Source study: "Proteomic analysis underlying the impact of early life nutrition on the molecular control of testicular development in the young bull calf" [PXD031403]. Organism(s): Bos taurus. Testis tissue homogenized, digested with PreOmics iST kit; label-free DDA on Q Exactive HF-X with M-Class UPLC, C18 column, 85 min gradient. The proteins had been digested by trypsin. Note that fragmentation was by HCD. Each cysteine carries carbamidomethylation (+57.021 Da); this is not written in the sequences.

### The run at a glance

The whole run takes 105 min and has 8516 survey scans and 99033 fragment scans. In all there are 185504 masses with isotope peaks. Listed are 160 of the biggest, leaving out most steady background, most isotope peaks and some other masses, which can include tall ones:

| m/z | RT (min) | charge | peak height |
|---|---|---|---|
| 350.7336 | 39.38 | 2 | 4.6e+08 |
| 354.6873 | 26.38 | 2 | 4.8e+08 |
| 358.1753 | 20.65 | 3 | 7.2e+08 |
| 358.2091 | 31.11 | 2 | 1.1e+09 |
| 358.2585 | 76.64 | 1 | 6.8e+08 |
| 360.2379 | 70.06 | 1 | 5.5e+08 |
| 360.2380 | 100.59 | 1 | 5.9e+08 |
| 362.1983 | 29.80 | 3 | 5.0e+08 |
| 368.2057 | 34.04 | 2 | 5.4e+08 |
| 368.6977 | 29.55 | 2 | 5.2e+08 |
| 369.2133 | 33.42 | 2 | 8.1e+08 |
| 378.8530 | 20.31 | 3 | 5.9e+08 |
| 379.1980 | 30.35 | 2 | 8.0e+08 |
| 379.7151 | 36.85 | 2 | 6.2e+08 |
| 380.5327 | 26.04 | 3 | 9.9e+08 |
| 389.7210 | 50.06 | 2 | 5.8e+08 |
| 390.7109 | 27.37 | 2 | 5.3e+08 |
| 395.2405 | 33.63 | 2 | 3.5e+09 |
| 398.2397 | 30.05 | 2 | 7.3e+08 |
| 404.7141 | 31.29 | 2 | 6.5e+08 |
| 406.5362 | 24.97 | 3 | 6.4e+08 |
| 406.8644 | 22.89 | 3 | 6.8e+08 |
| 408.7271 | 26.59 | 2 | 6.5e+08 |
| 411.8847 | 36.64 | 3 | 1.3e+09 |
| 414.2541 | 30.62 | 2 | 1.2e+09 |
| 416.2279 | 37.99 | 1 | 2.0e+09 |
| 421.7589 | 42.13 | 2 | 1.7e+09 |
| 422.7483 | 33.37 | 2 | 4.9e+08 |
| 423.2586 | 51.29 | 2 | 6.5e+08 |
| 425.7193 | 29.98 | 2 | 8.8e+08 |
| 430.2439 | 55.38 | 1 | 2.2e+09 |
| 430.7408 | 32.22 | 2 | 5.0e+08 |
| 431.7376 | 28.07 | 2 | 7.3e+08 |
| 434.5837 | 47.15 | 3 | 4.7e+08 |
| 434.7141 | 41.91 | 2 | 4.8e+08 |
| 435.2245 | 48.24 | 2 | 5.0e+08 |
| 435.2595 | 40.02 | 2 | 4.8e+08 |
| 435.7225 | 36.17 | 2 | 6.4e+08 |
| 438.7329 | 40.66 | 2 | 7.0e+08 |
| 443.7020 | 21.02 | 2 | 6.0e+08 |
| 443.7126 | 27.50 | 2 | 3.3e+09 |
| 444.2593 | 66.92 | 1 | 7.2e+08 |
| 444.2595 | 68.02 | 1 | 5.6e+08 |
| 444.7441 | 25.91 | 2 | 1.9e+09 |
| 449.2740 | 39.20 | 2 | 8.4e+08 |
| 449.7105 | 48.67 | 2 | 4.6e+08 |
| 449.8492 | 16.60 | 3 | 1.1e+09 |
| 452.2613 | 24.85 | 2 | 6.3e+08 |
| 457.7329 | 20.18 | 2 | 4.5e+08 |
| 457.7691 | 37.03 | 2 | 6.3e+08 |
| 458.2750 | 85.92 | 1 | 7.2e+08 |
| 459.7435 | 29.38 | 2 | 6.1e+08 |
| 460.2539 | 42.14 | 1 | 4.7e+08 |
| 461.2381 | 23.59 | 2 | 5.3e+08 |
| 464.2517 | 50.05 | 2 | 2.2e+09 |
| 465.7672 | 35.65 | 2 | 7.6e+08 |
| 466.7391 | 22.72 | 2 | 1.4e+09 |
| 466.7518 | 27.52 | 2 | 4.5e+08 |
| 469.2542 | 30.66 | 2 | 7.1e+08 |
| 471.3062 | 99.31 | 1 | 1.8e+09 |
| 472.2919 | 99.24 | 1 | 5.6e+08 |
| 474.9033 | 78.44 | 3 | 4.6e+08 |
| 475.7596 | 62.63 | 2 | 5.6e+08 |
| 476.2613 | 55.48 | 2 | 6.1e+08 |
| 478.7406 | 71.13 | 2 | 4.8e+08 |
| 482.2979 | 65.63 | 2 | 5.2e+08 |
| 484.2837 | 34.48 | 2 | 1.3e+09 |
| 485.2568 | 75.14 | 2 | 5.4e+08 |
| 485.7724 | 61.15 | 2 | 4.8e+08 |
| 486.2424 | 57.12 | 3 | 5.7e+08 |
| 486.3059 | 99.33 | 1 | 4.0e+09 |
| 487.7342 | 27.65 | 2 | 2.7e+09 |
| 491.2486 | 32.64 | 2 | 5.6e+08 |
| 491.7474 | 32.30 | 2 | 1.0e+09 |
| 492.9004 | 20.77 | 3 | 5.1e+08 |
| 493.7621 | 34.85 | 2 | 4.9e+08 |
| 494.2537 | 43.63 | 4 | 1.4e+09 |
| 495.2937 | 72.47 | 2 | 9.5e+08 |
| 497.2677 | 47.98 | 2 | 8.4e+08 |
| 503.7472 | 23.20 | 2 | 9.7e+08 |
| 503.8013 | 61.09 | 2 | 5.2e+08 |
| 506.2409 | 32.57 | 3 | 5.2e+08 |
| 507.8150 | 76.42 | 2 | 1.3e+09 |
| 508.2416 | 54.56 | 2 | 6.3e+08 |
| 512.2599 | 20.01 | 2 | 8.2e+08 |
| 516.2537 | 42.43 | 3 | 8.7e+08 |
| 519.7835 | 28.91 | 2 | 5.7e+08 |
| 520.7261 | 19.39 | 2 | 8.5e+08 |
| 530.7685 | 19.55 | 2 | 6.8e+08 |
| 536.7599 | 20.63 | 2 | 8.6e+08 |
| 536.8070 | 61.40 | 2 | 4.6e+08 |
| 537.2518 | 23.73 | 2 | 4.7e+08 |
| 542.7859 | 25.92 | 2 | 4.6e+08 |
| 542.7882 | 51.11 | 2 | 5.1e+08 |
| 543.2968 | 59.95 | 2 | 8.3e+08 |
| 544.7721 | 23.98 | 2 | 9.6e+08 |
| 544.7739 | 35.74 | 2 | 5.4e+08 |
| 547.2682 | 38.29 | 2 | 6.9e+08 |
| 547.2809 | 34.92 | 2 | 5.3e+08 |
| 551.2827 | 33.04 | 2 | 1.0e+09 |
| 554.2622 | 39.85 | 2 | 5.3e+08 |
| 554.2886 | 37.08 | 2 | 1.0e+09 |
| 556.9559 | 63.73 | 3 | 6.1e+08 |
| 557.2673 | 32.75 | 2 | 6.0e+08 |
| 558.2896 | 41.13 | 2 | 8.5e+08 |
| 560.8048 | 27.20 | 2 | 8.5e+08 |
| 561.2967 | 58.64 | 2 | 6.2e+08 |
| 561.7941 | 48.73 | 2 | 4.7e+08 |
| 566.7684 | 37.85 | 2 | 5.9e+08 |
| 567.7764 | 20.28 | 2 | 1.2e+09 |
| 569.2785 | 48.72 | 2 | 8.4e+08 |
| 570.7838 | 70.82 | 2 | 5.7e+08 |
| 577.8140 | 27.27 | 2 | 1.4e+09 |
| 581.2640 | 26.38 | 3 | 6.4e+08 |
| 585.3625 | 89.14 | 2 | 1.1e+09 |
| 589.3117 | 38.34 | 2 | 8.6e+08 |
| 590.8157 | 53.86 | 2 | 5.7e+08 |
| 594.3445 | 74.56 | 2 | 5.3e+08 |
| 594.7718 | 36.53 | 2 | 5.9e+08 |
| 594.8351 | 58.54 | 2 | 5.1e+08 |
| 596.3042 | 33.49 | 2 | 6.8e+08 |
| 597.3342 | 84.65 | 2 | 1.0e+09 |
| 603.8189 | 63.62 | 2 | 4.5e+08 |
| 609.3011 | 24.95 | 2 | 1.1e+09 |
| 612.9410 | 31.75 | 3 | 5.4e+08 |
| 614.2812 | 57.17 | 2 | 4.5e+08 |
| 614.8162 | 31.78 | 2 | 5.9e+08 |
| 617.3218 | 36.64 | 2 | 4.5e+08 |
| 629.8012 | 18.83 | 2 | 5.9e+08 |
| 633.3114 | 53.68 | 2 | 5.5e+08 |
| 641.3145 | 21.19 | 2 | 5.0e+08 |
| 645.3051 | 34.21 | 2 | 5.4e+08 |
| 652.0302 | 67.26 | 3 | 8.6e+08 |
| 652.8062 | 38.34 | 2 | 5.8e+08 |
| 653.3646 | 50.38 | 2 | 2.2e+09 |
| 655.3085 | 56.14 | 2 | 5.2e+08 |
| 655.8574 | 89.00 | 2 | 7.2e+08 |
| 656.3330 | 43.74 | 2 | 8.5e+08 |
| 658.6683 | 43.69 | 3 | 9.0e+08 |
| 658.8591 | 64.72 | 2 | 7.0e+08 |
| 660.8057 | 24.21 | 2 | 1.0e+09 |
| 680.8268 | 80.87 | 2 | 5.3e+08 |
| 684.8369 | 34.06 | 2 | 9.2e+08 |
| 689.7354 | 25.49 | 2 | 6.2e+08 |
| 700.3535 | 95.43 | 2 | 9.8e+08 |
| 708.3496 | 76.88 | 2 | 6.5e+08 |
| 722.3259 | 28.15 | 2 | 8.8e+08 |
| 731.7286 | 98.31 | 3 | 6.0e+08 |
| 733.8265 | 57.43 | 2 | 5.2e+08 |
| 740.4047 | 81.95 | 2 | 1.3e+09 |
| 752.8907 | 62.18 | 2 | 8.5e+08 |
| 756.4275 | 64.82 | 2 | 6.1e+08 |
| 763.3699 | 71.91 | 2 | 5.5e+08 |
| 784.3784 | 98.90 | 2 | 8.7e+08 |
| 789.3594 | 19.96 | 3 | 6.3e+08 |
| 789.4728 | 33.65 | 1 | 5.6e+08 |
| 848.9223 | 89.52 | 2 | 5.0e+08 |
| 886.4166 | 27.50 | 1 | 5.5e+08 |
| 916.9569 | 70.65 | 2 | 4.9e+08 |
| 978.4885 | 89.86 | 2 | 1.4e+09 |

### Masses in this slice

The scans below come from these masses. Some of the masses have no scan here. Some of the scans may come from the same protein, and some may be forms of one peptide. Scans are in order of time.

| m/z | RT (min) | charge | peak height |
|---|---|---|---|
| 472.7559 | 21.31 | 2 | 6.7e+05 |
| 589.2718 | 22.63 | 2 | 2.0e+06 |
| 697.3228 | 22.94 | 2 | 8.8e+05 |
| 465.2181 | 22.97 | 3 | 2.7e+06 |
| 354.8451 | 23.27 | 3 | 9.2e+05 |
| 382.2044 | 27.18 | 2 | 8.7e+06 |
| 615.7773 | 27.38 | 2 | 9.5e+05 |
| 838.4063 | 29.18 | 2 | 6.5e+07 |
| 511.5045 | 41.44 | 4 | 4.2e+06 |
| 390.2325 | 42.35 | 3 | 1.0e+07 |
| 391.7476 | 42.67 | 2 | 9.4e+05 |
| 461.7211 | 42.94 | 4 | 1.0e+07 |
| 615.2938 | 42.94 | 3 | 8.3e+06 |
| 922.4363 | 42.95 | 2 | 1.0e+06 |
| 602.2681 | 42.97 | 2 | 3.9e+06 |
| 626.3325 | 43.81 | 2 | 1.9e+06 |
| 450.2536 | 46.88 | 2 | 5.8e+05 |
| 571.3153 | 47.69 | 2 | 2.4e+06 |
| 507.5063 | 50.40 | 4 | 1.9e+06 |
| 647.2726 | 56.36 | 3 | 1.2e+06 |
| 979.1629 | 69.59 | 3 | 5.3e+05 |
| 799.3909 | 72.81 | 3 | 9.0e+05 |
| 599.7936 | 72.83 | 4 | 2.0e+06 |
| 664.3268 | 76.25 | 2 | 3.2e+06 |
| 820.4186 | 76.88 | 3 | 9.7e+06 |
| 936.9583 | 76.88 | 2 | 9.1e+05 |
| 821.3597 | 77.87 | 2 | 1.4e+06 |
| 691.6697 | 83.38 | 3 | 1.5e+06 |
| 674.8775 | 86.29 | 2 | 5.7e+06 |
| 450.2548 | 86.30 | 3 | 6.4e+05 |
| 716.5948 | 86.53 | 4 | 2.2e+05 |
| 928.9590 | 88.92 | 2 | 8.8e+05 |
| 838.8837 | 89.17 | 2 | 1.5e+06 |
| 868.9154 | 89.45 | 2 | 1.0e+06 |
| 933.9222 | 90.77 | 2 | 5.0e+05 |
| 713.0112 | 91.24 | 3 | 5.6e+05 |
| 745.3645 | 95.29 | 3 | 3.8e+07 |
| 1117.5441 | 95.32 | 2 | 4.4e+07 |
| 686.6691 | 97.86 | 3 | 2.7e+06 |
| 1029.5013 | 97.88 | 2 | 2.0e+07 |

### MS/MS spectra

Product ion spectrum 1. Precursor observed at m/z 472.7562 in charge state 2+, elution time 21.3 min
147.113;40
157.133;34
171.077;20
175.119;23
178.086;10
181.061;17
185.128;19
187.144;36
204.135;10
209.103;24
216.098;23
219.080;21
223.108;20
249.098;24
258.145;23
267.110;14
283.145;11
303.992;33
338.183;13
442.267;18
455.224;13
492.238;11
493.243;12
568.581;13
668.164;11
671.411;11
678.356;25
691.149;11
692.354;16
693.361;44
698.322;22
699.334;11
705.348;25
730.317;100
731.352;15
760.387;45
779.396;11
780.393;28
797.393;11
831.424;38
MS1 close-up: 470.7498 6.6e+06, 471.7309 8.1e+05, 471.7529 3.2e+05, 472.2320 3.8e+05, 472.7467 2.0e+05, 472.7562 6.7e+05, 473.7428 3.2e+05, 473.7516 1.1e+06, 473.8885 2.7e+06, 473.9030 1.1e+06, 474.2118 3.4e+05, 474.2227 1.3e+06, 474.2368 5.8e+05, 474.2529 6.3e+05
Ranking:
1) LANEQIEK 90%
From: Anthrax toxin receptor (ANTXR2, A0AAA9RZM4)
Fragment matches: 760.39 y6 | 147.11 y1 | 831.42 y7 | 157.13 a2 | 780.39 b7-H2O | 258.15 y2-H2O | 185.13 b2

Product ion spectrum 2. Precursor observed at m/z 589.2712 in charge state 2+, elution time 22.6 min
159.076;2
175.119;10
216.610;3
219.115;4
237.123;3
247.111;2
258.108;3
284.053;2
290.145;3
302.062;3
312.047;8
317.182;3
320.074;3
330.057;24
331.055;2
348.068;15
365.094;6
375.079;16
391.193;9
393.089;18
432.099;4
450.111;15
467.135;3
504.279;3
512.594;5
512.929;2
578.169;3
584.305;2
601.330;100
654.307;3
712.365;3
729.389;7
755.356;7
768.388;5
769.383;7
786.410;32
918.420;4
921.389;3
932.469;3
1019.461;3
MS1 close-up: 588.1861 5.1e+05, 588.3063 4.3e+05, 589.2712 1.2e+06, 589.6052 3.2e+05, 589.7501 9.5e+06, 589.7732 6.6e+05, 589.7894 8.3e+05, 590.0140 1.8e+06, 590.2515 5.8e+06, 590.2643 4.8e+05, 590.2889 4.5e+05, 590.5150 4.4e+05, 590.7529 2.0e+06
Ranking:
1) SATYTTYQDK 75%
2) another sequence or form 25%
From: Isoform 3 of Membrane cofactor protein (CD46, Q6VE48-3) (or a close relative), if the peptide is right
Fragment matches: 755.36 y6 | 918.42 y7 | 1019.46 y8 | 654.31 y5 | 159.08 b2

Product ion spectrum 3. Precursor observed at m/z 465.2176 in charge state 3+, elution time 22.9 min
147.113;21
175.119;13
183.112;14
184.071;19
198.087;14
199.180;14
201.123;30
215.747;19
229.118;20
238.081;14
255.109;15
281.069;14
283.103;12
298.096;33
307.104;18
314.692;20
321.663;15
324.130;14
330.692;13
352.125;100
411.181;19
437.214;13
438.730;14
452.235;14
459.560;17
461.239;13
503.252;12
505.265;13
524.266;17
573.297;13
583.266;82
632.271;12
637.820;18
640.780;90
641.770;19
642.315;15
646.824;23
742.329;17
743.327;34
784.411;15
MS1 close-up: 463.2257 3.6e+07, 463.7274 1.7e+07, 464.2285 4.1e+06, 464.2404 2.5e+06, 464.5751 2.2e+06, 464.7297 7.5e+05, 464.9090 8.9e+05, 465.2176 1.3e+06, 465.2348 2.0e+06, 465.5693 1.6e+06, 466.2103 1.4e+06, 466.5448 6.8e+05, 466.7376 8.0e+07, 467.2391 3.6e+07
Ranking:
1) LDCETDREISR 99%
From: Ras-related protein Rab-12 (RAB12, A0AAA9S5W8)
Fragment matches: 640.78 y10++ | 583.27 y9++ | 201.12 a2 | 229.12 b2 | 438.73 y7++ | 175.12 y1 | 330.69 y5++ | 503.25 y8++ | 632.27 y10-NH3++

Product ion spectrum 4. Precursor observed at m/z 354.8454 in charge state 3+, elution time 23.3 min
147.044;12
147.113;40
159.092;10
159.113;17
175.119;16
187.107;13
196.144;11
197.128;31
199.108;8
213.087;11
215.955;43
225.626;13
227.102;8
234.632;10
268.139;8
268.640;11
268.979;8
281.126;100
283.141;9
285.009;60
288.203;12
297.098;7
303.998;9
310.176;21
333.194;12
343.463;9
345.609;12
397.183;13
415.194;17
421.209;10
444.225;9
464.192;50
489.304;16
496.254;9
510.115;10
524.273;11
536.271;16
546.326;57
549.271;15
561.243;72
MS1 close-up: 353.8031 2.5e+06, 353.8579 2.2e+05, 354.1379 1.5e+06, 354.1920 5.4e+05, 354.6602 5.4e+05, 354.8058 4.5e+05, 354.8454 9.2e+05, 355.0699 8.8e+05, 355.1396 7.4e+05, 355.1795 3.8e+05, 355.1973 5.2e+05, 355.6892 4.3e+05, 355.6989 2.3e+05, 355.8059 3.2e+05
Ranking:
1) EREVSEWK 95%
From: Transforming acidic coiled-coil containing protein 2 (TACC2, A0A3Q1N9Q2)
Fragment matches: 147.11 y1 | 415.19 b3 | 549.27 y4 | 397.18 b3-H2O | 333.19 y2 | 159.09 immonium W | 496.25 b4-H2O | 444.23 y3-H2O | 268.14 b2-H2O

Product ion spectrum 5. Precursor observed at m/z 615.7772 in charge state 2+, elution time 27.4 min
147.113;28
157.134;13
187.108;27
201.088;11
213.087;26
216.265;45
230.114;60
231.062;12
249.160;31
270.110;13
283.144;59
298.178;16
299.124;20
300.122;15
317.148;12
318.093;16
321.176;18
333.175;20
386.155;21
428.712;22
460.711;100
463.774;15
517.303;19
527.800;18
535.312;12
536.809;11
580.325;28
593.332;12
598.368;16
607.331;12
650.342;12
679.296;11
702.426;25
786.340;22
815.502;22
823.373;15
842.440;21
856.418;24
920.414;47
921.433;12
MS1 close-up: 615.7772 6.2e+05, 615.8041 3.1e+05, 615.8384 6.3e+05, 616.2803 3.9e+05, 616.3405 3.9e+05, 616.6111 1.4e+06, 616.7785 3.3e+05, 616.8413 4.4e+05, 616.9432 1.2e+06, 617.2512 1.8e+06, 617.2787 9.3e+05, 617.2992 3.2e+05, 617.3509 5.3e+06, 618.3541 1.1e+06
Ranking:
1) YFPGQESQM(ox)K 90%
From: Transmembrane and ubiquitin like domain containing 2 (TMUB2, A0AAA9TZX2)
Fragment matches: 460.71 y8++ | 283.14 a2 | 920.41 y8 | 147.11 y1 | 856.42 y8-CH4SO | 428.71 y8-CH4SO++ | 823.37 y7

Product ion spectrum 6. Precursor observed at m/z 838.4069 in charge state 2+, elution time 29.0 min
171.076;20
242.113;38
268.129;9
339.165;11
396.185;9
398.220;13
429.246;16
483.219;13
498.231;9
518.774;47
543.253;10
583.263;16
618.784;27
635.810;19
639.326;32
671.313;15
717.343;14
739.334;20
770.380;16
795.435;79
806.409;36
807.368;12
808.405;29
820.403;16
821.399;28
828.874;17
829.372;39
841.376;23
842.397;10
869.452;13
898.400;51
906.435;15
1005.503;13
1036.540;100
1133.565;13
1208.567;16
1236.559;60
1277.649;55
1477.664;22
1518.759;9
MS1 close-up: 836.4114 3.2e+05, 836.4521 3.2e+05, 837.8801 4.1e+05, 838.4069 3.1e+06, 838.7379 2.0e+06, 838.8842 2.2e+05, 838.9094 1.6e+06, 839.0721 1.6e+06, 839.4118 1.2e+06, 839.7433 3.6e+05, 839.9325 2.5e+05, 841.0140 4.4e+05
Ranking:
1) LEYHQVVQQM(ox)EQK 90%
From: Nucleobindin 2 (NUCB2, F6Q8A8)
Fragment matches: 806.41 p-CH4SO++ | 635.81 y10++ | 770.38 b6 | 906.44 y7 | 671.31 b5 | 717.34 y11++ | 1005.50 y8 | 1133.57 y9 | 869.45 b7 | 807.37 y6 | 543.25 b4

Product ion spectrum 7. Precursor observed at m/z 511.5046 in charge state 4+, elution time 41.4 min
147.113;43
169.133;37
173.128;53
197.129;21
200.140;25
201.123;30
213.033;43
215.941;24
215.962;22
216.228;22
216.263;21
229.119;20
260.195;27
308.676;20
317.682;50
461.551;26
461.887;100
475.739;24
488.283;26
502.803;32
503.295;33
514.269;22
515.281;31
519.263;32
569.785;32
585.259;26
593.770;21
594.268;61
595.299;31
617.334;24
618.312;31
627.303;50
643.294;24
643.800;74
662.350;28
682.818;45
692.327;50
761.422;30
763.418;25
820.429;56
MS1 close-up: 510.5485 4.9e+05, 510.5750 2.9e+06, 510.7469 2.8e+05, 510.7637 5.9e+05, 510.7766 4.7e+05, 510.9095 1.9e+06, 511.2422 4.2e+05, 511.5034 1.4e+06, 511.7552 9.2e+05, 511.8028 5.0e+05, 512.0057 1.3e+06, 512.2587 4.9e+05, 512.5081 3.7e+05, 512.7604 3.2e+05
Ranking:
1) AKLDSFQDTGM(ox)DHHALLK 90%
From: Nucleobindin 2 (NUCB2, F6Q8A8)
Fragment matches: 627.30 y11++ | 682.82 y12-NH3++ | 147.11 y1 | 519.26 y9++ | 569.79 y10++ | 515.28 b5 | 595.30 y11-CH4SO++ | 662.35 b6 | 260.20 y2 | 200.14 b2

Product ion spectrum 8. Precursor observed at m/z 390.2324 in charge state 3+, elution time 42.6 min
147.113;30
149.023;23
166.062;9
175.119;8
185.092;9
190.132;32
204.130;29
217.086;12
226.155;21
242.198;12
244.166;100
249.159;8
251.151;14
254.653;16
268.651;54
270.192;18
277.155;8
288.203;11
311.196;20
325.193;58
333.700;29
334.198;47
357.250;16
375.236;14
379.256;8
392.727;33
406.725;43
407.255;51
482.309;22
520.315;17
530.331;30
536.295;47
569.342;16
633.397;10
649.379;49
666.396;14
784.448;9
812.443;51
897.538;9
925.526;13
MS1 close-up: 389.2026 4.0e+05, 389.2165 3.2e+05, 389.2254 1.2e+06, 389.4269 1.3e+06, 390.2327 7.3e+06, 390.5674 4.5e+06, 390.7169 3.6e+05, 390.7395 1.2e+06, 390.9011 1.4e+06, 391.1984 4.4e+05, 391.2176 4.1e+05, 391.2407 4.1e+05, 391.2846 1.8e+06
Ranking:
1) RIHELYLPK 99%
From: Serpin A3-1 (SERPINA3-1, Q9TTE1) (or a close relative)
Fragment matches: 244.17 y2 | 325.19 b5++ | 268.65 b4++ | 812.44 b6 | 407.26 b3 | 649.38 b5 | 536.30 b4 | 406.73 b6++ | 147.11 y1 | 204.13 b3++ | 226.16 y2-H2O | 270.19 b2 | 520.32 y4 | 357.25 y3 | 251.15 internal IH | 925.53 b7 | 242.20 a2 | 633.40 y5 | 784.45 a6 | 379.26 a3 | 249.16 internal LY-CO | 277.16 internal LY

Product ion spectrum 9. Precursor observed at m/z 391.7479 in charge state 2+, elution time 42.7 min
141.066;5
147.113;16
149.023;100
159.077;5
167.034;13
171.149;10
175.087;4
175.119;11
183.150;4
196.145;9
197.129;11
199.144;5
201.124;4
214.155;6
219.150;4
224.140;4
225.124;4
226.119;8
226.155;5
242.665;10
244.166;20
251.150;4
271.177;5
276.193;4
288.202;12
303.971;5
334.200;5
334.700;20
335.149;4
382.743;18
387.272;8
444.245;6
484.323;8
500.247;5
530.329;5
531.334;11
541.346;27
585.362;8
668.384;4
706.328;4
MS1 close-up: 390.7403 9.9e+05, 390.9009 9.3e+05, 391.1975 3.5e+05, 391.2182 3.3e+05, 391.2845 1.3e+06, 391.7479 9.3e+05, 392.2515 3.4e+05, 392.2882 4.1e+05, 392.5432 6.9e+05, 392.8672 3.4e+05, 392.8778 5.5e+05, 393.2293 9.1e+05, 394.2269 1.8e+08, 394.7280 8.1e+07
Ranking:
1) QLGPVLR 90%
From: Putative helicase MOV-10 (MOV10, Q0V8H6)
Fragment matches: 541.35 y5 | 382.74 p-H2O++ | 288.20 y2 | 175.12 y1 | 242.67 y4++ | 484.32 y4 | 387.27 y3 | 214.16 a2 | 271.18 y5++ | 224.14 b2-H2O | 225.12 b2-NH3

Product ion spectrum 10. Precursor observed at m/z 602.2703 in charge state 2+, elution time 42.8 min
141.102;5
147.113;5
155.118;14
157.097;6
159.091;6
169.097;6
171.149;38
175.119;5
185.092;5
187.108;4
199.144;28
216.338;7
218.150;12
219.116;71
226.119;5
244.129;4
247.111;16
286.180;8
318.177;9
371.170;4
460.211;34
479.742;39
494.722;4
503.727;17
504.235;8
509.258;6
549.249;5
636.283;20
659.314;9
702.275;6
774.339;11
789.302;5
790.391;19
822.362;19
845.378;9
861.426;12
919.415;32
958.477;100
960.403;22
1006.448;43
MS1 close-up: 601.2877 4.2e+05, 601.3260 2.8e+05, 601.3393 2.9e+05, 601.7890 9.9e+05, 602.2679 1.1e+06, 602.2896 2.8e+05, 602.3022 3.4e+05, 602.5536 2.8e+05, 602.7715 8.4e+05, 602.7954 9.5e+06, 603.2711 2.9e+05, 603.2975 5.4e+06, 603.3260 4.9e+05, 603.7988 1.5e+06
Ranking:
1) SGVDADSSYFR 90%
From: Dehydrogenase/reductase (SDR family) member 7 (DHRS7, Q24K14)
Fragment matches: 960.40 y8 | 774.34 y6 | 845.38 y7 | 659.31 y5 | 175.12 y1 | 226.12 b3-H2O | 244.13 b3

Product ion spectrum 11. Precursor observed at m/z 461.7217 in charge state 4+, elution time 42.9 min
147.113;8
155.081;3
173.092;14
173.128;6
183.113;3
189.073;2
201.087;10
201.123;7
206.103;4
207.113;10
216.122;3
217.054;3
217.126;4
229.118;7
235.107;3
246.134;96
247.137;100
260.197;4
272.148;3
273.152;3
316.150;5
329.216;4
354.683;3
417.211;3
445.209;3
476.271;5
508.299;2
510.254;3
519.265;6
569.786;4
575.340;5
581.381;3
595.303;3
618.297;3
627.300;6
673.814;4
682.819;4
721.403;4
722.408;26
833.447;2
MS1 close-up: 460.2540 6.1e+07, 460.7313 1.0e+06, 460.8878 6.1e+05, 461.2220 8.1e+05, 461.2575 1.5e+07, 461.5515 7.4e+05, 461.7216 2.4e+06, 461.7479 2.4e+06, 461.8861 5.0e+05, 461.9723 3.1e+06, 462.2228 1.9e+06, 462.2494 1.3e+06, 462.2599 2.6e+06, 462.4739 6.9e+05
Compared with scan 7, this peptide measures about 199.13 Da lighter. The peaks in common include that scan's y1, y2, y9++, y10++ and y11++. Moved by the same mass: scan 7's b5 to 316.15 (b3 here).
Ranking:
1) LDSFQDTGM(ox)DHHALLK 99%
From: Nucleobindin 2 (NUCB2, F6Q8A8)
Fragment matches: 147.11 y1 | 201.12 a2 | 229.12 b2 | 519.27 y9++ | 627.30 y11++ | 316.15 b3 | 260.20 y2 | 682.82 y12-NH3++ | 569.79 y10++ | 618.30 y11-H2O++ | 445.21 b4-H2O | 581.38 y5 | 595.30 y11-CH4SO++

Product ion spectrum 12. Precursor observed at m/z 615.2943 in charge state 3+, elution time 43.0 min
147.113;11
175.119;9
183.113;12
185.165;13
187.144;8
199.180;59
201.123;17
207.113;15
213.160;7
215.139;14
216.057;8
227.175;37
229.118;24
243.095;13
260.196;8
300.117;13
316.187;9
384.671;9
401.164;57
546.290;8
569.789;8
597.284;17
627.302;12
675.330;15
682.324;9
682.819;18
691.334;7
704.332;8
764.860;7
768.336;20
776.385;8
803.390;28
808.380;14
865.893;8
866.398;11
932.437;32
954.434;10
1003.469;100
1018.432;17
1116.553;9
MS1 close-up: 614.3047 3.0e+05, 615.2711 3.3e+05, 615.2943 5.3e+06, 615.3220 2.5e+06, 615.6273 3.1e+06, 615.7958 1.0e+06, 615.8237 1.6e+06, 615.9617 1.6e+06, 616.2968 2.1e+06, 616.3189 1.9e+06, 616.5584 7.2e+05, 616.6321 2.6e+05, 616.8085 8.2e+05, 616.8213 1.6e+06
Same neutral mass as scan 11, at another charge and at about the same time. Shared peaks include scan 11's b2, y1, y2, y10++ and y11++.
Ranking:
1) LDSFQDTGM(ox)DHHALLK 99%
From: Nucleobindin 2 (NUCB2, F6Q8A8)
Fragment matches: 229.12 b2 | 682.82 y12-NH3++ | 201.12 a2 | 808.38 y14++ | 627.30 y11++ | 866.40 y15++ isotope | 147.11 y1 | 682.32 y12-H2O++ | 569.79 y10++ | 865.89 y15++ | 187.14 y3++ | 260.20 y2 | 776.39 y14-CH4SO++ | 691.33 y12++ | 764.86 y13++

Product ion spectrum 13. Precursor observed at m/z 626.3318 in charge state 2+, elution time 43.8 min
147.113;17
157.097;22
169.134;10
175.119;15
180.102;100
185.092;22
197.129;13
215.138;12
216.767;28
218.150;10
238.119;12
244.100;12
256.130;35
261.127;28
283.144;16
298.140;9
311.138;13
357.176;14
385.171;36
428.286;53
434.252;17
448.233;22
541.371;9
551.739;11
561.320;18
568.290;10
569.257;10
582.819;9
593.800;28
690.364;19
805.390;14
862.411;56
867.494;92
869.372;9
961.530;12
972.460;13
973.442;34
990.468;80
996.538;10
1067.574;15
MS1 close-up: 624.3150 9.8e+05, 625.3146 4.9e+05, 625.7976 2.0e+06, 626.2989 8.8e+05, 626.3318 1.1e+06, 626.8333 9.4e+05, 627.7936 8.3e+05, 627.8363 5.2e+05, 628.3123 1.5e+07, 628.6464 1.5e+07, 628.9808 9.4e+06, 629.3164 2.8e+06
Ranking:
1) SPAEPNDIPIAK 99%
From: Transforming acidic coiled-coil containing protein 2 (TACC2, A0A3Q1N9Q2)
Fragment matches: 867.49 y8 | 428.29 y4 | 385.17 b4 | 256.13 b3 | 185.09 b2 | 157.10 a2 | 147.11 y1 | 434.25 y8++ | 1067.57 y10 | 357.18 a4 | 238.12 b3-H2O | 996.54 y9 | 218.15 y2 | 298.14 internal PAE | 541.37 y5 | 582.82 y11++
Another precursor seems to contribute: LM(ox)QGDEICLR, 2+, precursor 625.80. Ions: 175.12 y1 | 261.13 b2 | 448.23 y3 | 561.32 y4 | 690.36 y5 | 805.39 y6 | 862.41 y7 | 990.47 y8

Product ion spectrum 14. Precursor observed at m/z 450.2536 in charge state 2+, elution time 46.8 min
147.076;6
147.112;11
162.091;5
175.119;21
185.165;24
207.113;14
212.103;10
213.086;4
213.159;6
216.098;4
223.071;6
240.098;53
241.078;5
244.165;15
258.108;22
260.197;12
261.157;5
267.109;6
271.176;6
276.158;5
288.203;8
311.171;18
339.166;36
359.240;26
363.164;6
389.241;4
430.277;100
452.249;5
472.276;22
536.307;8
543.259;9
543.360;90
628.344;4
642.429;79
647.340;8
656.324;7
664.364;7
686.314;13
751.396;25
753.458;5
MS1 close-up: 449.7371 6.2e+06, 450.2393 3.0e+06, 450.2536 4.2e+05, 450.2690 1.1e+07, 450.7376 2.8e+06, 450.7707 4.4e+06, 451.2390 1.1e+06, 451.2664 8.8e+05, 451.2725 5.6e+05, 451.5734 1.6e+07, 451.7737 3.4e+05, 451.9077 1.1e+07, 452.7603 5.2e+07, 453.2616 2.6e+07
Against scan 8, the neutral mass is about 269.18 Da lighter. Recurring here: scan 8's y1 and y2. Shifted by that mass: that scan's b4 to 267.11 (b2 here), b6 to 543.26 (b4 here).
Ranking:
1) HELYLPK 55%
2) another sequence or form 45%
From: Serpin A3-1 (SERPINA3-1, Q9TTE1) (or a close relative), if the peptide is right
Fragment matches: 244.17 y2 | 147.11 y1 | 543.26 b4 | 267.11 b2

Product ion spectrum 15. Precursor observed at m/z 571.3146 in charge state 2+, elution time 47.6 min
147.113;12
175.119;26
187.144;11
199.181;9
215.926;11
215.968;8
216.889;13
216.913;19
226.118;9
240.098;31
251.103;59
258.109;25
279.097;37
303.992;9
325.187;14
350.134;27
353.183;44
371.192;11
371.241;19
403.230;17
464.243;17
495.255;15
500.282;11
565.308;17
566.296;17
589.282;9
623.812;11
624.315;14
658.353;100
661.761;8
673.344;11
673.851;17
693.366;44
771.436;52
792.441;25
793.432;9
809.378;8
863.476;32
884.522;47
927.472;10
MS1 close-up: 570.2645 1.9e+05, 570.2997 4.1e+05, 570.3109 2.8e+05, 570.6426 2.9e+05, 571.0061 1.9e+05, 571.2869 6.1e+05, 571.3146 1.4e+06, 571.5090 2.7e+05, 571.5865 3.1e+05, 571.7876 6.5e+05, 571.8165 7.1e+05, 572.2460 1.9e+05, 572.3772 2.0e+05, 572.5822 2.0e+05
Ranking:
1) EQLLSAEPVR 99%
From: UBX domain-containing protein 6 (UBXN6, Q2KIJ6)
Fragment matches: 658.35 y6 | 771.44 y7 | 884.52 y8 | 353.18 b3-H2O | 240.10 b2-H2O | 175.12 y1 | 258.11 b2 | 371.24 y3 | 371.19 b3 | 500.28 y4
Another precursor seems to contribute: DYAVQQYVR, 2+, precursor 571.29. Ions: 279.10 b2 | 350.13 b3 | 565.31 y4 | 693.37 y5 | 792.44 y6 | 863.48 y7

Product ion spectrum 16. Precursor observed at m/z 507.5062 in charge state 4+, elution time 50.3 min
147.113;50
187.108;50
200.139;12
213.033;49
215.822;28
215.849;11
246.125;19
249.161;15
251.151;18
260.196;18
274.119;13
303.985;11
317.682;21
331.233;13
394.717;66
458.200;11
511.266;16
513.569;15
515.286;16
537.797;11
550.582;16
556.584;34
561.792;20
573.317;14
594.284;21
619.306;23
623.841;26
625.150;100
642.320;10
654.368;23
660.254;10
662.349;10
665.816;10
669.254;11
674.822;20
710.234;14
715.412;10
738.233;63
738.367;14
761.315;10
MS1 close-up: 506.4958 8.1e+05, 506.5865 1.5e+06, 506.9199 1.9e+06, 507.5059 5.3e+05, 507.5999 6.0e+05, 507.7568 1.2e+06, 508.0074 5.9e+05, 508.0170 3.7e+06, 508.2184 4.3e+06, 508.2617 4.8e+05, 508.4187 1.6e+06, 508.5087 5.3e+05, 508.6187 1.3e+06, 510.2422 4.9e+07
Against scan 7, the neutral mass is about 15.99 Da lighter. The peaks in common include that scan's b2, b5, b6, y1 and y2. Moved by the same mass, divided by the ion's charge: that scan's y9++ to 511.27, y10++ to 561.79, y11++ to 619.31.
Ranking:
1) AKLDSFQDTGMDHHALLK 90%
From: Nucleobindin 2 (NUCB2, F6Q8A8)
Fragment matches: 147.11 y1 | 619.31 y11++ | 561.79 y10++ | 674.82 y12-NH3++ | 260.20 y2 | 511.27 y9++ | 515.29 b5 | 200.14 b2 | 662.35 b6

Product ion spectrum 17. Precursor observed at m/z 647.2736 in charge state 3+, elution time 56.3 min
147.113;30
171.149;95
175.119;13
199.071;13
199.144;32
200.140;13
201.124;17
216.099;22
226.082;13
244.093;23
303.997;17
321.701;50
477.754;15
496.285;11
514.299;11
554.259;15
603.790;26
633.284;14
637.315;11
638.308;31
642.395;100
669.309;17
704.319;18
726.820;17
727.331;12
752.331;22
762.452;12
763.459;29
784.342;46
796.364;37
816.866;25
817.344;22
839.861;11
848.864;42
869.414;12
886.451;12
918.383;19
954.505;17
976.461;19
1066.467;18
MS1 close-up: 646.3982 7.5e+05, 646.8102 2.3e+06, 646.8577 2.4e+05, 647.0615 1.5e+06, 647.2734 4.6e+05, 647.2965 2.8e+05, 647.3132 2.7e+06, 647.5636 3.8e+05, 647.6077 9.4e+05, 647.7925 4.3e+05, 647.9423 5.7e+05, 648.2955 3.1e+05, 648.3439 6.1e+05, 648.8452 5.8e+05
Ranking:
1) NEEDDMVEM(ox)EEERLR 98%
From: Nucleobindin 2 (NUCB2, F6Q8A8)
Fragment matches: 784.34 y12++ | 848.86 y13++ | 603.79 y9++ | 816.87 y13-CH4SO++ | 244.09 b2 | 216.10 a2 | 669.31 y10++ | 726.82 y11++ | 554.26 y8++ | 175.12 y1 | 226.08 b2-H2O | 839.86 y13-H2O++ | 637.32 y10-CH4SO++

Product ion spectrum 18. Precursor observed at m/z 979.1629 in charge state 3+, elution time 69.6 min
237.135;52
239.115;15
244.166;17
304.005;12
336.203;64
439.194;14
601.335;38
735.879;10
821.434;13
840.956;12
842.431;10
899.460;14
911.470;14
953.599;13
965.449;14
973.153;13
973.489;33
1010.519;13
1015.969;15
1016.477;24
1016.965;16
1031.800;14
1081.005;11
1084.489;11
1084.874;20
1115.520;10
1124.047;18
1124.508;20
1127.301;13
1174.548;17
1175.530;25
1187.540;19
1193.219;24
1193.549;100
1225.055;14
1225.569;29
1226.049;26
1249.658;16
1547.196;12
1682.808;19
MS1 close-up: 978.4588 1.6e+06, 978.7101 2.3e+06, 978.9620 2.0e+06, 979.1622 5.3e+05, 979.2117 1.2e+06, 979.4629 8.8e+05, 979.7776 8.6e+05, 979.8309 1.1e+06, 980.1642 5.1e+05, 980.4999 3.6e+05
Ranking:
1) HTEAPLYVVDKPVLEESEGPGSPPPYK 90%
From: Inactive tyrosine-protein kinase 7 (PTK7, A0AAA9SE56)
Fragment matches: 601.34 y5 | 973.49 p-NH3+++ | 1682.81 y16 | 239.12 b2 | 899.46 y9 | 439.19 b4 | 911.47 b8 | 973.15 p-H2O+++ | 1010.52 b9 | 1115.52 y11 | 842.43 y8

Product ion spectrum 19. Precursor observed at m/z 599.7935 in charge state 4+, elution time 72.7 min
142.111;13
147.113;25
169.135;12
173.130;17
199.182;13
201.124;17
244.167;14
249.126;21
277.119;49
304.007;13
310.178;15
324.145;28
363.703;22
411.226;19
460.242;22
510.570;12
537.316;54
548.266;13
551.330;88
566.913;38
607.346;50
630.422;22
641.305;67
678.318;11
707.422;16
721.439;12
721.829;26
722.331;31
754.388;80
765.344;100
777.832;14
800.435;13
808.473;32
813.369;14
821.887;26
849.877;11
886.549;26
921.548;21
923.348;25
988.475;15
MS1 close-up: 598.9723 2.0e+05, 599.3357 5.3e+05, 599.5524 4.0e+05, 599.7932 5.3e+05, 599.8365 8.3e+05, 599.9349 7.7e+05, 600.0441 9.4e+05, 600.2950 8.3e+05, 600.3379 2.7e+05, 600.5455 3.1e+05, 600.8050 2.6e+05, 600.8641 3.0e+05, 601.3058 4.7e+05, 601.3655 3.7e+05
Ranking:
1) GDHLFALLSSETHHEDPVTYK 99%
From: Putative helicase MOV-10 (MOV10, Q0V8H6)
Fragment matches: 765.34 y13++ | 754.39 b7 | 641.31 b6 | 607.35 y5 | 722.33 y12++ isotope | 821.89 y14++ | 721.83 y12++ | 147.11 y1 | 411.23 y3 | 201.12 internal LS | 173.13 internal LS-CO | 310.18 y2 | 988.48 y8 | 813.37 y14-NH3++ | 548.27 y14+++ | 510.57 y13+++ | 678.32 y11++

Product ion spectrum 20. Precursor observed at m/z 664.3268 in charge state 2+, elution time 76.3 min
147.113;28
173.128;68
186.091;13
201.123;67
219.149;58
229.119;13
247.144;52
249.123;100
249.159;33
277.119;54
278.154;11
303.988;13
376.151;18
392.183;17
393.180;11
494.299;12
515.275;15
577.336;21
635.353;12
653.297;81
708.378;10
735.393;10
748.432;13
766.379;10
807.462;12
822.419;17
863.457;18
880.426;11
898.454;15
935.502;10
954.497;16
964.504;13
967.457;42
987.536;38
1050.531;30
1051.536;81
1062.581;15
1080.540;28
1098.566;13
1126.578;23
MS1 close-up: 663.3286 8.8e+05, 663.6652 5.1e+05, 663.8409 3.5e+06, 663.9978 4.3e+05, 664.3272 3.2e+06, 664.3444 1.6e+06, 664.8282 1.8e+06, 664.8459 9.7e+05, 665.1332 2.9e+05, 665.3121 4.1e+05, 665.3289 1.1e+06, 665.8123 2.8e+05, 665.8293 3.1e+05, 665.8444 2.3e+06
Ranking:
1) FESTDLDM(ox)LIK 99%
From: Nucleobindin 2 (NUCB2, F6Q8A8)
Fragment matches: 249.12 a2 | 1051.54 y9 | 277.12 b2 | 987.54 y9-CH4SO | 147.11 y1 | 863.46 y7 | 748.43 y6 | 964.50 y8
Another precursor seems to contribute: TVTAM(ox)DVVYALK, 2+, precursor 663.85. Ions: 201.12 b2 | 494.30 y4 | 807.46 y7 | 954.50 y8 | 1126.58 y10

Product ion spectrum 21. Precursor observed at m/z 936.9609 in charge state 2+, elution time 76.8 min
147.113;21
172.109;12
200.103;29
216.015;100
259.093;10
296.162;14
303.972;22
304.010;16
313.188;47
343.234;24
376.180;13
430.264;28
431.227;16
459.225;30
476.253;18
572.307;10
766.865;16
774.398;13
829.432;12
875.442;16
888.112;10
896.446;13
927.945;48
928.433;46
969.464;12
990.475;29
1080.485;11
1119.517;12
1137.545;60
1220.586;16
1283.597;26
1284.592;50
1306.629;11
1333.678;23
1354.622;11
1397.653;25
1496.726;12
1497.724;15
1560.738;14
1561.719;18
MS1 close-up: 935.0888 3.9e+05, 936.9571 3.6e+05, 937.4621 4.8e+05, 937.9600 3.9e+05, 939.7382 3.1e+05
Ranking:
1) QALYLM(ox)FDTSQESPVK 99%
From: Transforming acidic coiled-coil containing protein 2 (TACC2, A0A3Q1N9Q2)
Fragment matches: 1137.55 y10 | 1284.59 y11 | 927.95 p-H2O++ | 313.19 b3 | 928.43 p-NH3++ | 459.23 b4-NH3 | 200.10 b2 | 990.48 y9 | 430.26 y4 | 1397.65 y12 | 343.23 y3 | 147.11 y1 | 476.25 b4 | 1220.59 y11-CH4SO | 875.44 y8 | 1497.72 y13-CH4SO isotope | 296.16 b3-NH3 | 1560.74 y13 | 774.40 y7 | 1496.73 y13-CH4SO | 1119.52 y10-H2O | 172.11 a2 | 572.31 b5-NH3

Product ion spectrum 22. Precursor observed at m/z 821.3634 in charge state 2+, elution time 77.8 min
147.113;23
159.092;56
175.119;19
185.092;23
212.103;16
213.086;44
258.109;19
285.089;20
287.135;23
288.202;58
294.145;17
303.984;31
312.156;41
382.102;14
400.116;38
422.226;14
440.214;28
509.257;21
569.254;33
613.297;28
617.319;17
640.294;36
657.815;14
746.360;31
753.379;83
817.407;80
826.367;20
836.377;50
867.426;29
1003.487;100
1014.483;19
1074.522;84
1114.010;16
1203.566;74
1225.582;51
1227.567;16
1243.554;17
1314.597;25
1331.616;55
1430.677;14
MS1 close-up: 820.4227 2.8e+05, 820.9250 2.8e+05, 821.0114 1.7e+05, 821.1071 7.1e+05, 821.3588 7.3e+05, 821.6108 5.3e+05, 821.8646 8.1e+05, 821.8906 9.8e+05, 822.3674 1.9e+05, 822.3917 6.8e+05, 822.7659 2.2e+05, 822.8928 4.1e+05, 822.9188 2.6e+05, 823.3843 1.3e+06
Ranking:
1) WDDPNFNPFSSTSK 99%
From: Transforming acidic coiled-coil containing protein 2 (TACC2, A0A3Q1N9Q2)
Fragment matches: 753.38 y7 | 159.09 immonium W | 1225.58 y11 | 867.43 y8 | 613.30 y11++ | 147.11 y1 | 509.26 y5 | 1014.48 y9 | 422.23 y4

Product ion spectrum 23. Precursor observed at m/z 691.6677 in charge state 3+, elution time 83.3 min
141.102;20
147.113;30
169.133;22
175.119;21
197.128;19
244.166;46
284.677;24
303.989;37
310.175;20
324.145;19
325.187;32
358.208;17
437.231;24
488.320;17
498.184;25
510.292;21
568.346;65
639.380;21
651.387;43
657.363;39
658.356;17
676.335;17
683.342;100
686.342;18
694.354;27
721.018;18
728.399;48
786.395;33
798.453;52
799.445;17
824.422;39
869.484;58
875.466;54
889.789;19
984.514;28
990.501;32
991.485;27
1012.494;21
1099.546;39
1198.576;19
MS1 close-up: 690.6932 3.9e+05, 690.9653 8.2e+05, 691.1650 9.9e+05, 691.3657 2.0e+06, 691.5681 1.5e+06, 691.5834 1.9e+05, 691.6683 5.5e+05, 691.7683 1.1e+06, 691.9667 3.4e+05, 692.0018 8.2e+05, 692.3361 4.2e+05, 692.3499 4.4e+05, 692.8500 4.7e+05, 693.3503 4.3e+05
Ranking:
1) VDGHTLASSNTDFAFSLYK 90%
From: Serpin A3-1 (SERPINA3-1, Q9TTE1) (or a close relative)
Fragment matches: 875.47 y7 | 728.40 y6 | 657.36 y5 | 990.50 y8 | 147.11 y1 | 694.35 b7 | 510.29 y4 | 310.18 y2 | 676.34 b7-H2O
Another precursor seems to contribute: IWHHTFYNELRVAPEEHPVLLTEAPLNPK, 5+, precursor 690.97. Ions: 244.17 y2 | 358.21 y3 | 437.23 b3 | 568.35 y5 | 639.38 y6

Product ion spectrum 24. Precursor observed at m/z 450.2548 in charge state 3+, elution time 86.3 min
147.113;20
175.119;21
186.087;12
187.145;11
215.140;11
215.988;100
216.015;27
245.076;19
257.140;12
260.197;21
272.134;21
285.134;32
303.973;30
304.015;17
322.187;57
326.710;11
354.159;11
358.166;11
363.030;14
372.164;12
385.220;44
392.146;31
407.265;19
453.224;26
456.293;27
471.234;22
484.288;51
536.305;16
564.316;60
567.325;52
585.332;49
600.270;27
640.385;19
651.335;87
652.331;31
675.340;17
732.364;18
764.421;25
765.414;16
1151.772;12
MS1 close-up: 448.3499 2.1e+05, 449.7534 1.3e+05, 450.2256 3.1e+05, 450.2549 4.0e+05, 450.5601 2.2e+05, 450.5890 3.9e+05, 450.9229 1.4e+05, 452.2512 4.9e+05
Ranking:
1) DRLVTLDEFLK 99%
From: Nucleobindin 2 (NUCB2, F6Q8A8)
Fragment matches: 651.34 y5 | 567.33 b5-H2O | 484.29 b4 | 585.33 b5 | 385.22 b3 | 392.15 internal DEF | 456.29 a4 | 764.42 y6 | 260.20 y2 | 272.13 b2 | 147.11 y1 | 407.27 y3 | 536.31 y4

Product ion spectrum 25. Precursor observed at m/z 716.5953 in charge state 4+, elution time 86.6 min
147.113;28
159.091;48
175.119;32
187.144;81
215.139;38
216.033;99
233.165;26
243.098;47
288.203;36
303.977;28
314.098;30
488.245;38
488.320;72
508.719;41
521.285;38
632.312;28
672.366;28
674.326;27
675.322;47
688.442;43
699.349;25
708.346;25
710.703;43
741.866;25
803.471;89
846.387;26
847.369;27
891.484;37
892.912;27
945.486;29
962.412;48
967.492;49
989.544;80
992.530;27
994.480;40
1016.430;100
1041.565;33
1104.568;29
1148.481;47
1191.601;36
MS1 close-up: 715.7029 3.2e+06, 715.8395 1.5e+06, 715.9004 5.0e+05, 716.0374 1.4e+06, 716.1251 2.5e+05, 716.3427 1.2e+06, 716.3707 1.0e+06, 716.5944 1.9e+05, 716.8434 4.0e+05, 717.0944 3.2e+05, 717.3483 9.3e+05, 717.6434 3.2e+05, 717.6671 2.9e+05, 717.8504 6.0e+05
Ranking:
1) FIEDAQVLYSSEAFPTNFRDSEAAR 60%
2) another sequence or form 40%
From: Serpin A3-1 (SERPINA3-1, Q9TTE1) (or a close relative), if the peptide is right
Fragment matches: 175.12 y1 | 632.31 y11++ | 892.91 y16++ | 233.17 a2

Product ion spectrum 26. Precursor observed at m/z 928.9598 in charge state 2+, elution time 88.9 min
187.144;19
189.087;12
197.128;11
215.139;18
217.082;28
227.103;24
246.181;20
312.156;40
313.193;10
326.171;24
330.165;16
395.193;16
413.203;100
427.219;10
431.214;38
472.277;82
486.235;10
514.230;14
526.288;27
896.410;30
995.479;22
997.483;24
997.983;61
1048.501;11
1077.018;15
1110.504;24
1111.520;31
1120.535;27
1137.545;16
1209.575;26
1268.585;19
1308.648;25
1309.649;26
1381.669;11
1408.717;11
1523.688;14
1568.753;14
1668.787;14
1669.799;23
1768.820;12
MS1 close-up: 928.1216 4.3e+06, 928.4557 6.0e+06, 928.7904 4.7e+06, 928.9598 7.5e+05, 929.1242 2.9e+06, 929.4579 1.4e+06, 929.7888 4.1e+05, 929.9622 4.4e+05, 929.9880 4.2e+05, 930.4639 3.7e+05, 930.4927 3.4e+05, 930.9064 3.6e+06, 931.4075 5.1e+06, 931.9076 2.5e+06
Against scan 21, the neutral mass is about 16.00 Da lighter. Shared peaks include that scan's y10. Shifted by that mass: scan 21's y11 to 1268.59, y12 to 1381.67.
Ranking:
1) QALYLMFDTSQESPVK 90%
From: Transforming acidic coiled-coil containing protein 2 (TACC2, A0A3Q1N9Q2)
Fragment matches: 246.18 y2 | 1268.59 y11 | 1137.55 y10 | 1381.67 y12
Another precursor seems to contribute: DTLTISGTPEVTCVVVDVGHDDPEVK, 3+, precursor 928.12. Ions: 217.08 b2 | 330.17 b3 | 431.21 b4 | 472.28 y4 | 896.41 y8 | 995.48 y9 | 1110.50 y10 | 1209.58 y11 | 1308.65 y12 | 1668.79 y15

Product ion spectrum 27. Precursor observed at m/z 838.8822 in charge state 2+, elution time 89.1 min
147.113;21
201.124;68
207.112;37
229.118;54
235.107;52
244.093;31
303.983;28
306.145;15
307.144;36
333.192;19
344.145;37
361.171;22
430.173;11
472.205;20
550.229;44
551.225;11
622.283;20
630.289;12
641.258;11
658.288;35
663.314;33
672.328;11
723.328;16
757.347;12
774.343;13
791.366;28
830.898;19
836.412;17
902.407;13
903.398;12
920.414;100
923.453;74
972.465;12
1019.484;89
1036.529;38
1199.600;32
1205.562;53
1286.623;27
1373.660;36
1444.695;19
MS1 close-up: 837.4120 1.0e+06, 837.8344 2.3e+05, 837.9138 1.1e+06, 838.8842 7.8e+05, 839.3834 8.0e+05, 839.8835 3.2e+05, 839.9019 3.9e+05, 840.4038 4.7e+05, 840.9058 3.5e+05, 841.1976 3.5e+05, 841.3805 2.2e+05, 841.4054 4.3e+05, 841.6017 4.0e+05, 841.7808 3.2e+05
Ranking:
1) DLDQWVEQLNECK 99%
From: Serine/threonine-protein phosphatase 2A catalytic subunit beta isoform (PPP2CB, Q0P594)
Fragment matches: 920.41 y7 | 1019.48 y8 | 201.12 a2 | 229.12 b2 | 1205.56 y9 | 550.23 y4 | 344.15 b3 | 307.14 y2 | 658.29 b5 | 663.31 y5 | 244.09 internal DQ | 791.37 y6 | 147.11 y1 | 472.21 b4 | 774.34 y6-NH3 | 902.41 y7-H2O | 630.29 a5 | 757.35 b6 | 903.40 y7-NH3 | 430.17 internal DQW | 641.26 b5-NH3

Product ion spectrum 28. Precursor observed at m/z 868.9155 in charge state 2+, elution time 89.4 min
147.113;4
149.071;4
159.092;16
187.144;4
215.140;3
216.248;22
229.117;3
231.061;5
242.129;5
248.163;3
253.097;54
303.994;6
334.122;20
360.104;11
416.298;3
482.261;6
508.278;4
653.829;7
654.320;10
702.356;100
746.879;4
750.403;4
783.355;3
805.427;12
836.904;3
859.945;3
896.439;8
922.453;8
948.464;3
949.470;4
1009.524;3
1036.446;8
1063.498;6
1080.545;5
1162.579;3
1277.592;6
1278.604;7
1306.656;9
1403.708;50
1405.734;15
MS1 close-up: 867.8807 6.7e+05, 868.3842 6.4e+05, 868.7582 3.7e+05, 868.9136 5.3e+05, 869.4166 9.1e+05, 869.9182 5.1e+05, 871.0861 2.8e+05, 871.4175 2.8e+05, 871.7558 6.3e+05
Ranking:
1) WM(ox)PPEAILEGDFSTK 99%
From: Inactive tyrosine-protein kinase 7 (PTK7, A0AAA9SE56)
Fragment matches: 702.36 y13++ | 1403.71 y13 | 334.12 b2 | 159.09 immonium W | 1306.66 y12 | 896.44 y8 | 653.83 y12++ | 482.26 y4 | 508.28 internal PPEAI | 147.11 y1 | 1009.52 y9 | 783.36 y7 | 248.16 y2

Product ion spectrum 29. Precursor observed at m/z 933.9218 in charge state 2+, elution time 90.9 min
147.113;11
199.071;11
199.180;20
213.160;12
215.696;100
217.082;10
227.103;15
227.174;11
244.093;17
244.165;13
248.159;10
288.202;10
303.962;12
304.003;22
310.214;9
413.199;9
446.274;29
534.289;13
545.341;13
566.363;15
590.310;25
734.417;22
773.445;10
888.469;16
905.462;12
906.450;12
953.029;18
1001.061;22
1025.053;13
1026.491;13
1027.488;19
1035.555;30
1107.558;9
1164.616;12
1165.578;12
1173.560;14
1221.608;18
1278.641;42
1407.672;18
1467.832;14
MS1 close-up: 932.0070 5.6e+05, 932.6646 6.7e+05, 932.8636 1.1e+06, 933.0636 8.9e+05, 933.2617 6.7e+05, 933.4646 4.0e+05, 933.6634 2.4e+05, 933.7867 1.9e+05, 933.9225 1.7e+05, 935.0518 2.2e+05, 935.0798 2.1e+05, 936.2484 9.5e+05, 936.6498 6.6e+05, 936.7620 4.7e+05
Ranking:
1) ENSEEGGEFDDLVSALR 99%
From: Disheveled-associated activator of morphogenesis 1 (DAAM1, A0A3Q1MPI7)
Fragment matches: 1278.64 y12 | 1035.56 y9 | 446.27 y4 | 1221.61 y11 | 1407.67 y13 | 244.09 b2 | 888.47 y8 | 545.34 y5 | 288.20 y2 | 773.45 y7

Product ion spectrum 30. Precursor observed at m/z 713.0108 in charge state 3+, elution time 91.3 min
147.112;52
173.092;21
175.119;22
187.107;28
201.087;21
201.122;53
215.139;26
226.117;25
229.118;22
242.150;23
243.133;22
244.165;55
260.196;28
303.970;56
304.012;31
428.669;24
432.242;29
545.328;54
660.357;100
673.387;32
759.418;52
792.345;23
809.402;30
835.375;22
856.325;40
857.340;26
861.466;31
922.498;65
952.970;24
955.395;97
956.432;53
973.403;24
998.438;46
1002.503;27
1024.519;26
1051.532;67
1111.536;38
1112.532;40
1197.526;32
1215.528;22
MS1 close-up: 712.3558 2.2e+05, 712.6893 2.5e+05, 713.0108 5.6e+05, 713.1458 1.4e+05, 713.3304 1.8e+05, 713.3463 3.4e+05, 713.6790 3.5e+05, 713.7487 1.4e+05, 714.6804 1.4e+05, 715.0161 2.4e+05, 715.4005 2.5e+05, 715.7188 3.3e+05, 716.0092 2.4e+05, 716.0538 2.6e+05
Ranking:
1) EAEPHYM(ox)VLEYVDLGDLK 99%
From: Inactive tyrosine-protein kinase 7 (PTK7, A0AAA9SE56)
Fragment matches: 660.36 y6 | 955.40 b8-H2O | 1051.53 y9 | 922.50 y8 | 545.33 y5 | 201.12 internal DL-CO | 147.11 y1 | 759.42 y7 | 856.33 b7-H2O | 1197.53 b10-H2O | 432.24 y4 | 260.20 y2 | 215.14 internal LE-CO | 973.40 b8 | 428.67 b7-H2O++ | 243.13 internal LE | 229.12 internal DL | 1215.53 b10 | 201.09 b2 | 173.09 a2

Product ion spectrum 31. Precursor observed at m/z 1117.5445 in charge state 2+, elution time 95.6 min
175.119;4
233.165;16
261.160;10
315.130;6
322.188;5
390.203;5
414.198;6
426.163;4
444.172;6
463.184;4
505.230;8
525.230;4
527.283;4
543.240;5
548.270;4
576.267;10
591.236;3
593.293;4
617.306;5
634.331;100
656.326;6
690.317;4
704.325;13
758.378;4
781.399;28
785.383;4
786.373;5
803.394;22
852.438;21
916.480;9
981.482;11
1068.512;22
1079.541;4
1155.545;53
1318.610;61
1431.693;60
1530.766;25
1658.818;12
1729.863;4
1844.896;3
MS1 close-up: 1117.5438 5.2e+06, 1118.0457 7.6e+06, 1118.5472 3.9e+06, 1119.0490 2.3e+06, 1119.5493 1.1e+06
Ranking:
1) FIEDAQVLYSSEAFPTNFR 99%
From: Serpin A3-1 (SERPINA3-1, Q9TTE1) (or a close relative)
Fragment matches: 634.33 y5 | 1318.61 y11 | 1431.69 y12 | 1155.55 y10 | 781.40 y6 | 1530.77 y13 | 1068.51 y9 | 803.39 b7 | 852.44 y7 | 233.17 a2 | 704.33 b6 | 1658.82 y14 | 981.48 y8 | 576.27 b5 | 261.16 b2 | 916.48 b8 | 505.23 b4 | 315.13 internal DAQ | 414.20 internal DAQV | 444.17 internal EDAQ | 322.19 y2 | 390.20 b3 | 786.37 b7-NH3 | 617.31 y5-NH3 | 175.12 y1 | 1079.54 b9 | 1729.86 y15 | 548.27 a5 | 785.38 b7-H2O | 1844.90 y16

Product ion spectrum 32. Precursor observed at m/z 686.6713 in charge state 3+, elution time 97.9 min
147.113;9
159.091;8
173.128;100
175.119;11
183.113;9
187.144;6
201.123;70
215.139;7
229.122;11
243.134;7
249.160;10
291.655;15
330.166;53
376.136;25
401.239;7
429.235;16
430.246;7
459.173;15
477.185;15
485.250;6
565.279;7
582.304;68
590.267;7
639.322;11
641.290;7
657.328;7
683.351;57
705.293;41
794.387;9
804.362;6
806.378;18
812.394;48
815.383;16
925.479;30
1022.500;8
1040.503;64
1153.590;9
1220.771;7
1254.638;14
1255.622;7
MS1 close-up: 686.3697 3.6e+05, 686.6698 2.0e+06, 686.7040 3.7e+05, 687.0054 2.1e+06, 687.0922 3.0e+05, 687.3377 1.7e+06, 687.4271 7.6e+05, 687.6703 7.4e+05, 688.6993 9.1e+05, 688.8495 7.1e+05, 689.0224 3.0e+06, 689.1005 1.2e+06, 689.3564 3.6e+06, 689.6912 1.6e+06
Ranking:
1) TVEVPMM(ox)TLDLETPYFR 85%
2) TVEVPM(ox)MTLDLETPYFR 10%
Localization is not certain.
From: Serpin A3-1 (SERPINA3-1, Q9TTE1) (or a close relative)
Fragment matches for the first candidate: 173.13 a2 | 201.12 b2 | 582.30 y4 | 1040.50 y8 | 683.35 y5 | 330.17 b3 | 812.39 y6 | 705.29 internal PMM(ox)TLD | 925.48 y7 | 376.14 internal PMM(ox) | 806.38 y13-H2O++ | 429.24 b4 | 815.38 y13++ | 291.66 y4++ | 477.19 internal PMM(ox)T | 1254.64 y10 | 175.12 y1 | 639.32 b6-H2O | 183.11 b2-H2O | 794.39 y6-H2O | 1153.59 y9 | 1022.50 y8-H2O | 657.33 b6 | 565.28 y4-NH3 | 590.27 internal PMM(ox)TL | 243.13 internal LE | 401.24 a4 | 215.14 internal TL | 485.25 y3 | 187.14 internal TL-CO | 804.36 b7

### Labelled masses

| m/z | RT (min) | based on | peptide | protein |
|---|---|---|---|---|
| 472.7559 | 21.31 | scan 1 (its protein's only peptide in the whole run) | LANEQIEK | ANTXR2 (rests on one peptide) |
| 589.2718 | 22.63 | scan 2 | SATYTTYQDK (uncertain) | CD46 (or a close relative), if the peptide is right |
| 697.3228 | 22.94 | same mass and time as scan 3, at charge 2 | LDCETDREISR | RAB12 |
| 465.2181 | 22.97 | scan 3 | LDCETDREISR | RAB12 |
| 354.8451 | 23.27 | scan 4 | EREVSEWK | TACC2 |
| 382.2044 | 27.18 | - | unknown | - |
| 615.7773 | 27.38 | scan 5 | YFPGQESQM(ox)K | TMUB2 |
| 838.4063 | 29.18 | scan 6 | LEYHQVVQQM(ox)EQK | NUCB2 |
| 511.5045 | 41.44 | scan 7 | AKLDSFQDTGM(ox)DHHALLK | NUCB2 |
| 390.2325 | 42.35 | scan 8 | RIHELYLPK | SERPINA3-1 (or a close relative) |
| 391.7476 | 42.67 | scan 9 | QLGPVLR | MOV10 |
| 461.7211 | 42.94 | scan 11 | LDSFQDTGM(ox)DHHALLK | NUCB2 |
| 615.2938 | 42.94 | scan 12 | LDSFQDTGM(ox)DHHALLK | NUCB2 |
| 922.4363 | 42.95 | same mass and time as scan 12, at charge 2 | LDSFQDTGM(ox)DHHALLK | NUCB2 |
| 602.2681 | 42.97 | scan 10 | SGVDADSSYFR | DHRS7 |
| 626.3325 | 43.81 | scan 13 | SPAEPNDIPIAK | TACC2 |
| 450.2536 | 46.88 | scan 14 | HELYLPK (uncertain) | SERPINA3-1 (or a close relative), if the peptide is right |
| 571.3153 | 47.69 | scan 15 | EQLLSAEPVR | UBXN6 |
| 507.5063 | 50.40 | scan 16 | AKLDSFQDTGMDHHALLK | NUCB2 |
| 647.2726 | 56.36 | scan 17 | NEEDDMVEM(ox)EEERLR | NUCB2 |
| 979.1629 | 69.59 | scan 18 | HTEAPLYVVDKPVLEESEGPGSPPPYK | PTK7 |
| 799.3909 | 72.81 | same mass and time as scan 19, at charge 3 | GDHLFALLSSETHHEDPVTYK | MOV10 |
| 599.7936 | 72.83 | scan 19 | GDHLFALLSSETHHEDPVTYK | MOV10 |
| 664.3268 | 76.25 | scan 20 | FESTDLDM(ox)LIK | NUCB2 |
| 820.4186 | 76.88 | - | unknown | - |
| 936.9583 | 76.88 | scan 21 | QALYLM(ox)FDTSQESPVK | TACC2 |
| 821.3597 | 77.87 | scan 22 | WDDPNFNPFSSTSK | TACC2 |
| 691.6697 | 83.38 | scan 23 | VDGHTLASSNTDFAFSLYK | SERPINA3-1 (or a close relative) |
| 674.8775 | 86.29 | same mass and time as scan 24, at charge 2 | DRLVTLDEFLK | NUCB2 |
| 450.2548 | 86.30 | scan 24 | DRLVTLDEFLK | NUCB2 |
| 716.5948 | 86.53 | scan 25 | FIEDAQVLYSSEAFPTNFRDSEAAR (uncertain) | SERPINA3-1 (or a close relative), if the peptide is right |
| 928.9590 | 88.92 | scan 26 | QALYLMFDTSQESPVK | TACC2 |
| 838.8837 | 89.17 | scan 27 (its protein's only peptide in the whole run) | DLDQWVEQLNECK | PPP2CB (rests on one peptide) |
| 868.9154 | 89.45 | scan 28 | WM(ox)PPEAILEGDFSTK | PTK7 |
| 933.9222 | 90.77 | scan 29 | ENSEEGGEFDDLVSALR | DAAM1 |
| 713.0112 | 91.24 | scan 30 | EAEPHYM(ox)VLEYVDLGDLK | PTK7 |
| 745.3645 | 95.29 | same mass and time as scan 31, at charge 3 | FIEDAQVLYSSEAFPTNFR | SERPINA3-1 (or a close relative) |
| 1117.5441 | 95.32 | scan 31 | FIEDAQVLYSSEAFPTNFR | SERPINA3-1 (or a close relative) |
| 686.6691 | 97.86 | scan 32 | TVEVPMM(ox)TLDLETPYFR (site uncertain) | SERPINA3-1 (or a close relative) |
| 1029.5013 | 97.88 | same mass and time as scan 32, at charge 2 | TVEVPMM(ox)TLDLETPYFR (site uncertain) | SERPINA3-1 (or a close relative) |

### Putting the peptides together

- Scans 4, 13, 21, 22 and 26: 4 peptides of Transforming acidic coiled-coil containing protein 2 (TACC2, A0A3Q1N9Q2). These scans cover residues 2259-2270, 2280-2293, 2483-2498 and 2623-2630 of its 2809 residues.
- Scans 6, 7, 11, 12, 16, 17, 20 and 24: 6 peptides of Nucleobindin 2 (NUCB2, F6Q8A8). These scans cover residues 134-151, 164-174, 296-310, 324-334 and 401-413 of its 429 residues.
- Scans 8, 23, 31 and 32: 4 peptides of Serpin A3-1 (SERPINA3-1, Q9TTE1). These scans cover residues 38-56, 147-165, 232-248 and 300-308 of its 411 residues. Each could also come from a close relative. Scans 14 and 25 may belong here too.
- Scans 9 and 19: 2 peptides of Putative helicase MOV-10 (MOV10, Q0V8H6). These scans cover residues 394-414 and 683-689 of its 1003 residues.
- Scans 18, 28 and 30: 3 peptides of Inactive tyrosine-protein kinase 7 (PTK7, A0AAA9SE56). These scans cover residues 680-706, 873-890 and 978-992 of its 1076 residues.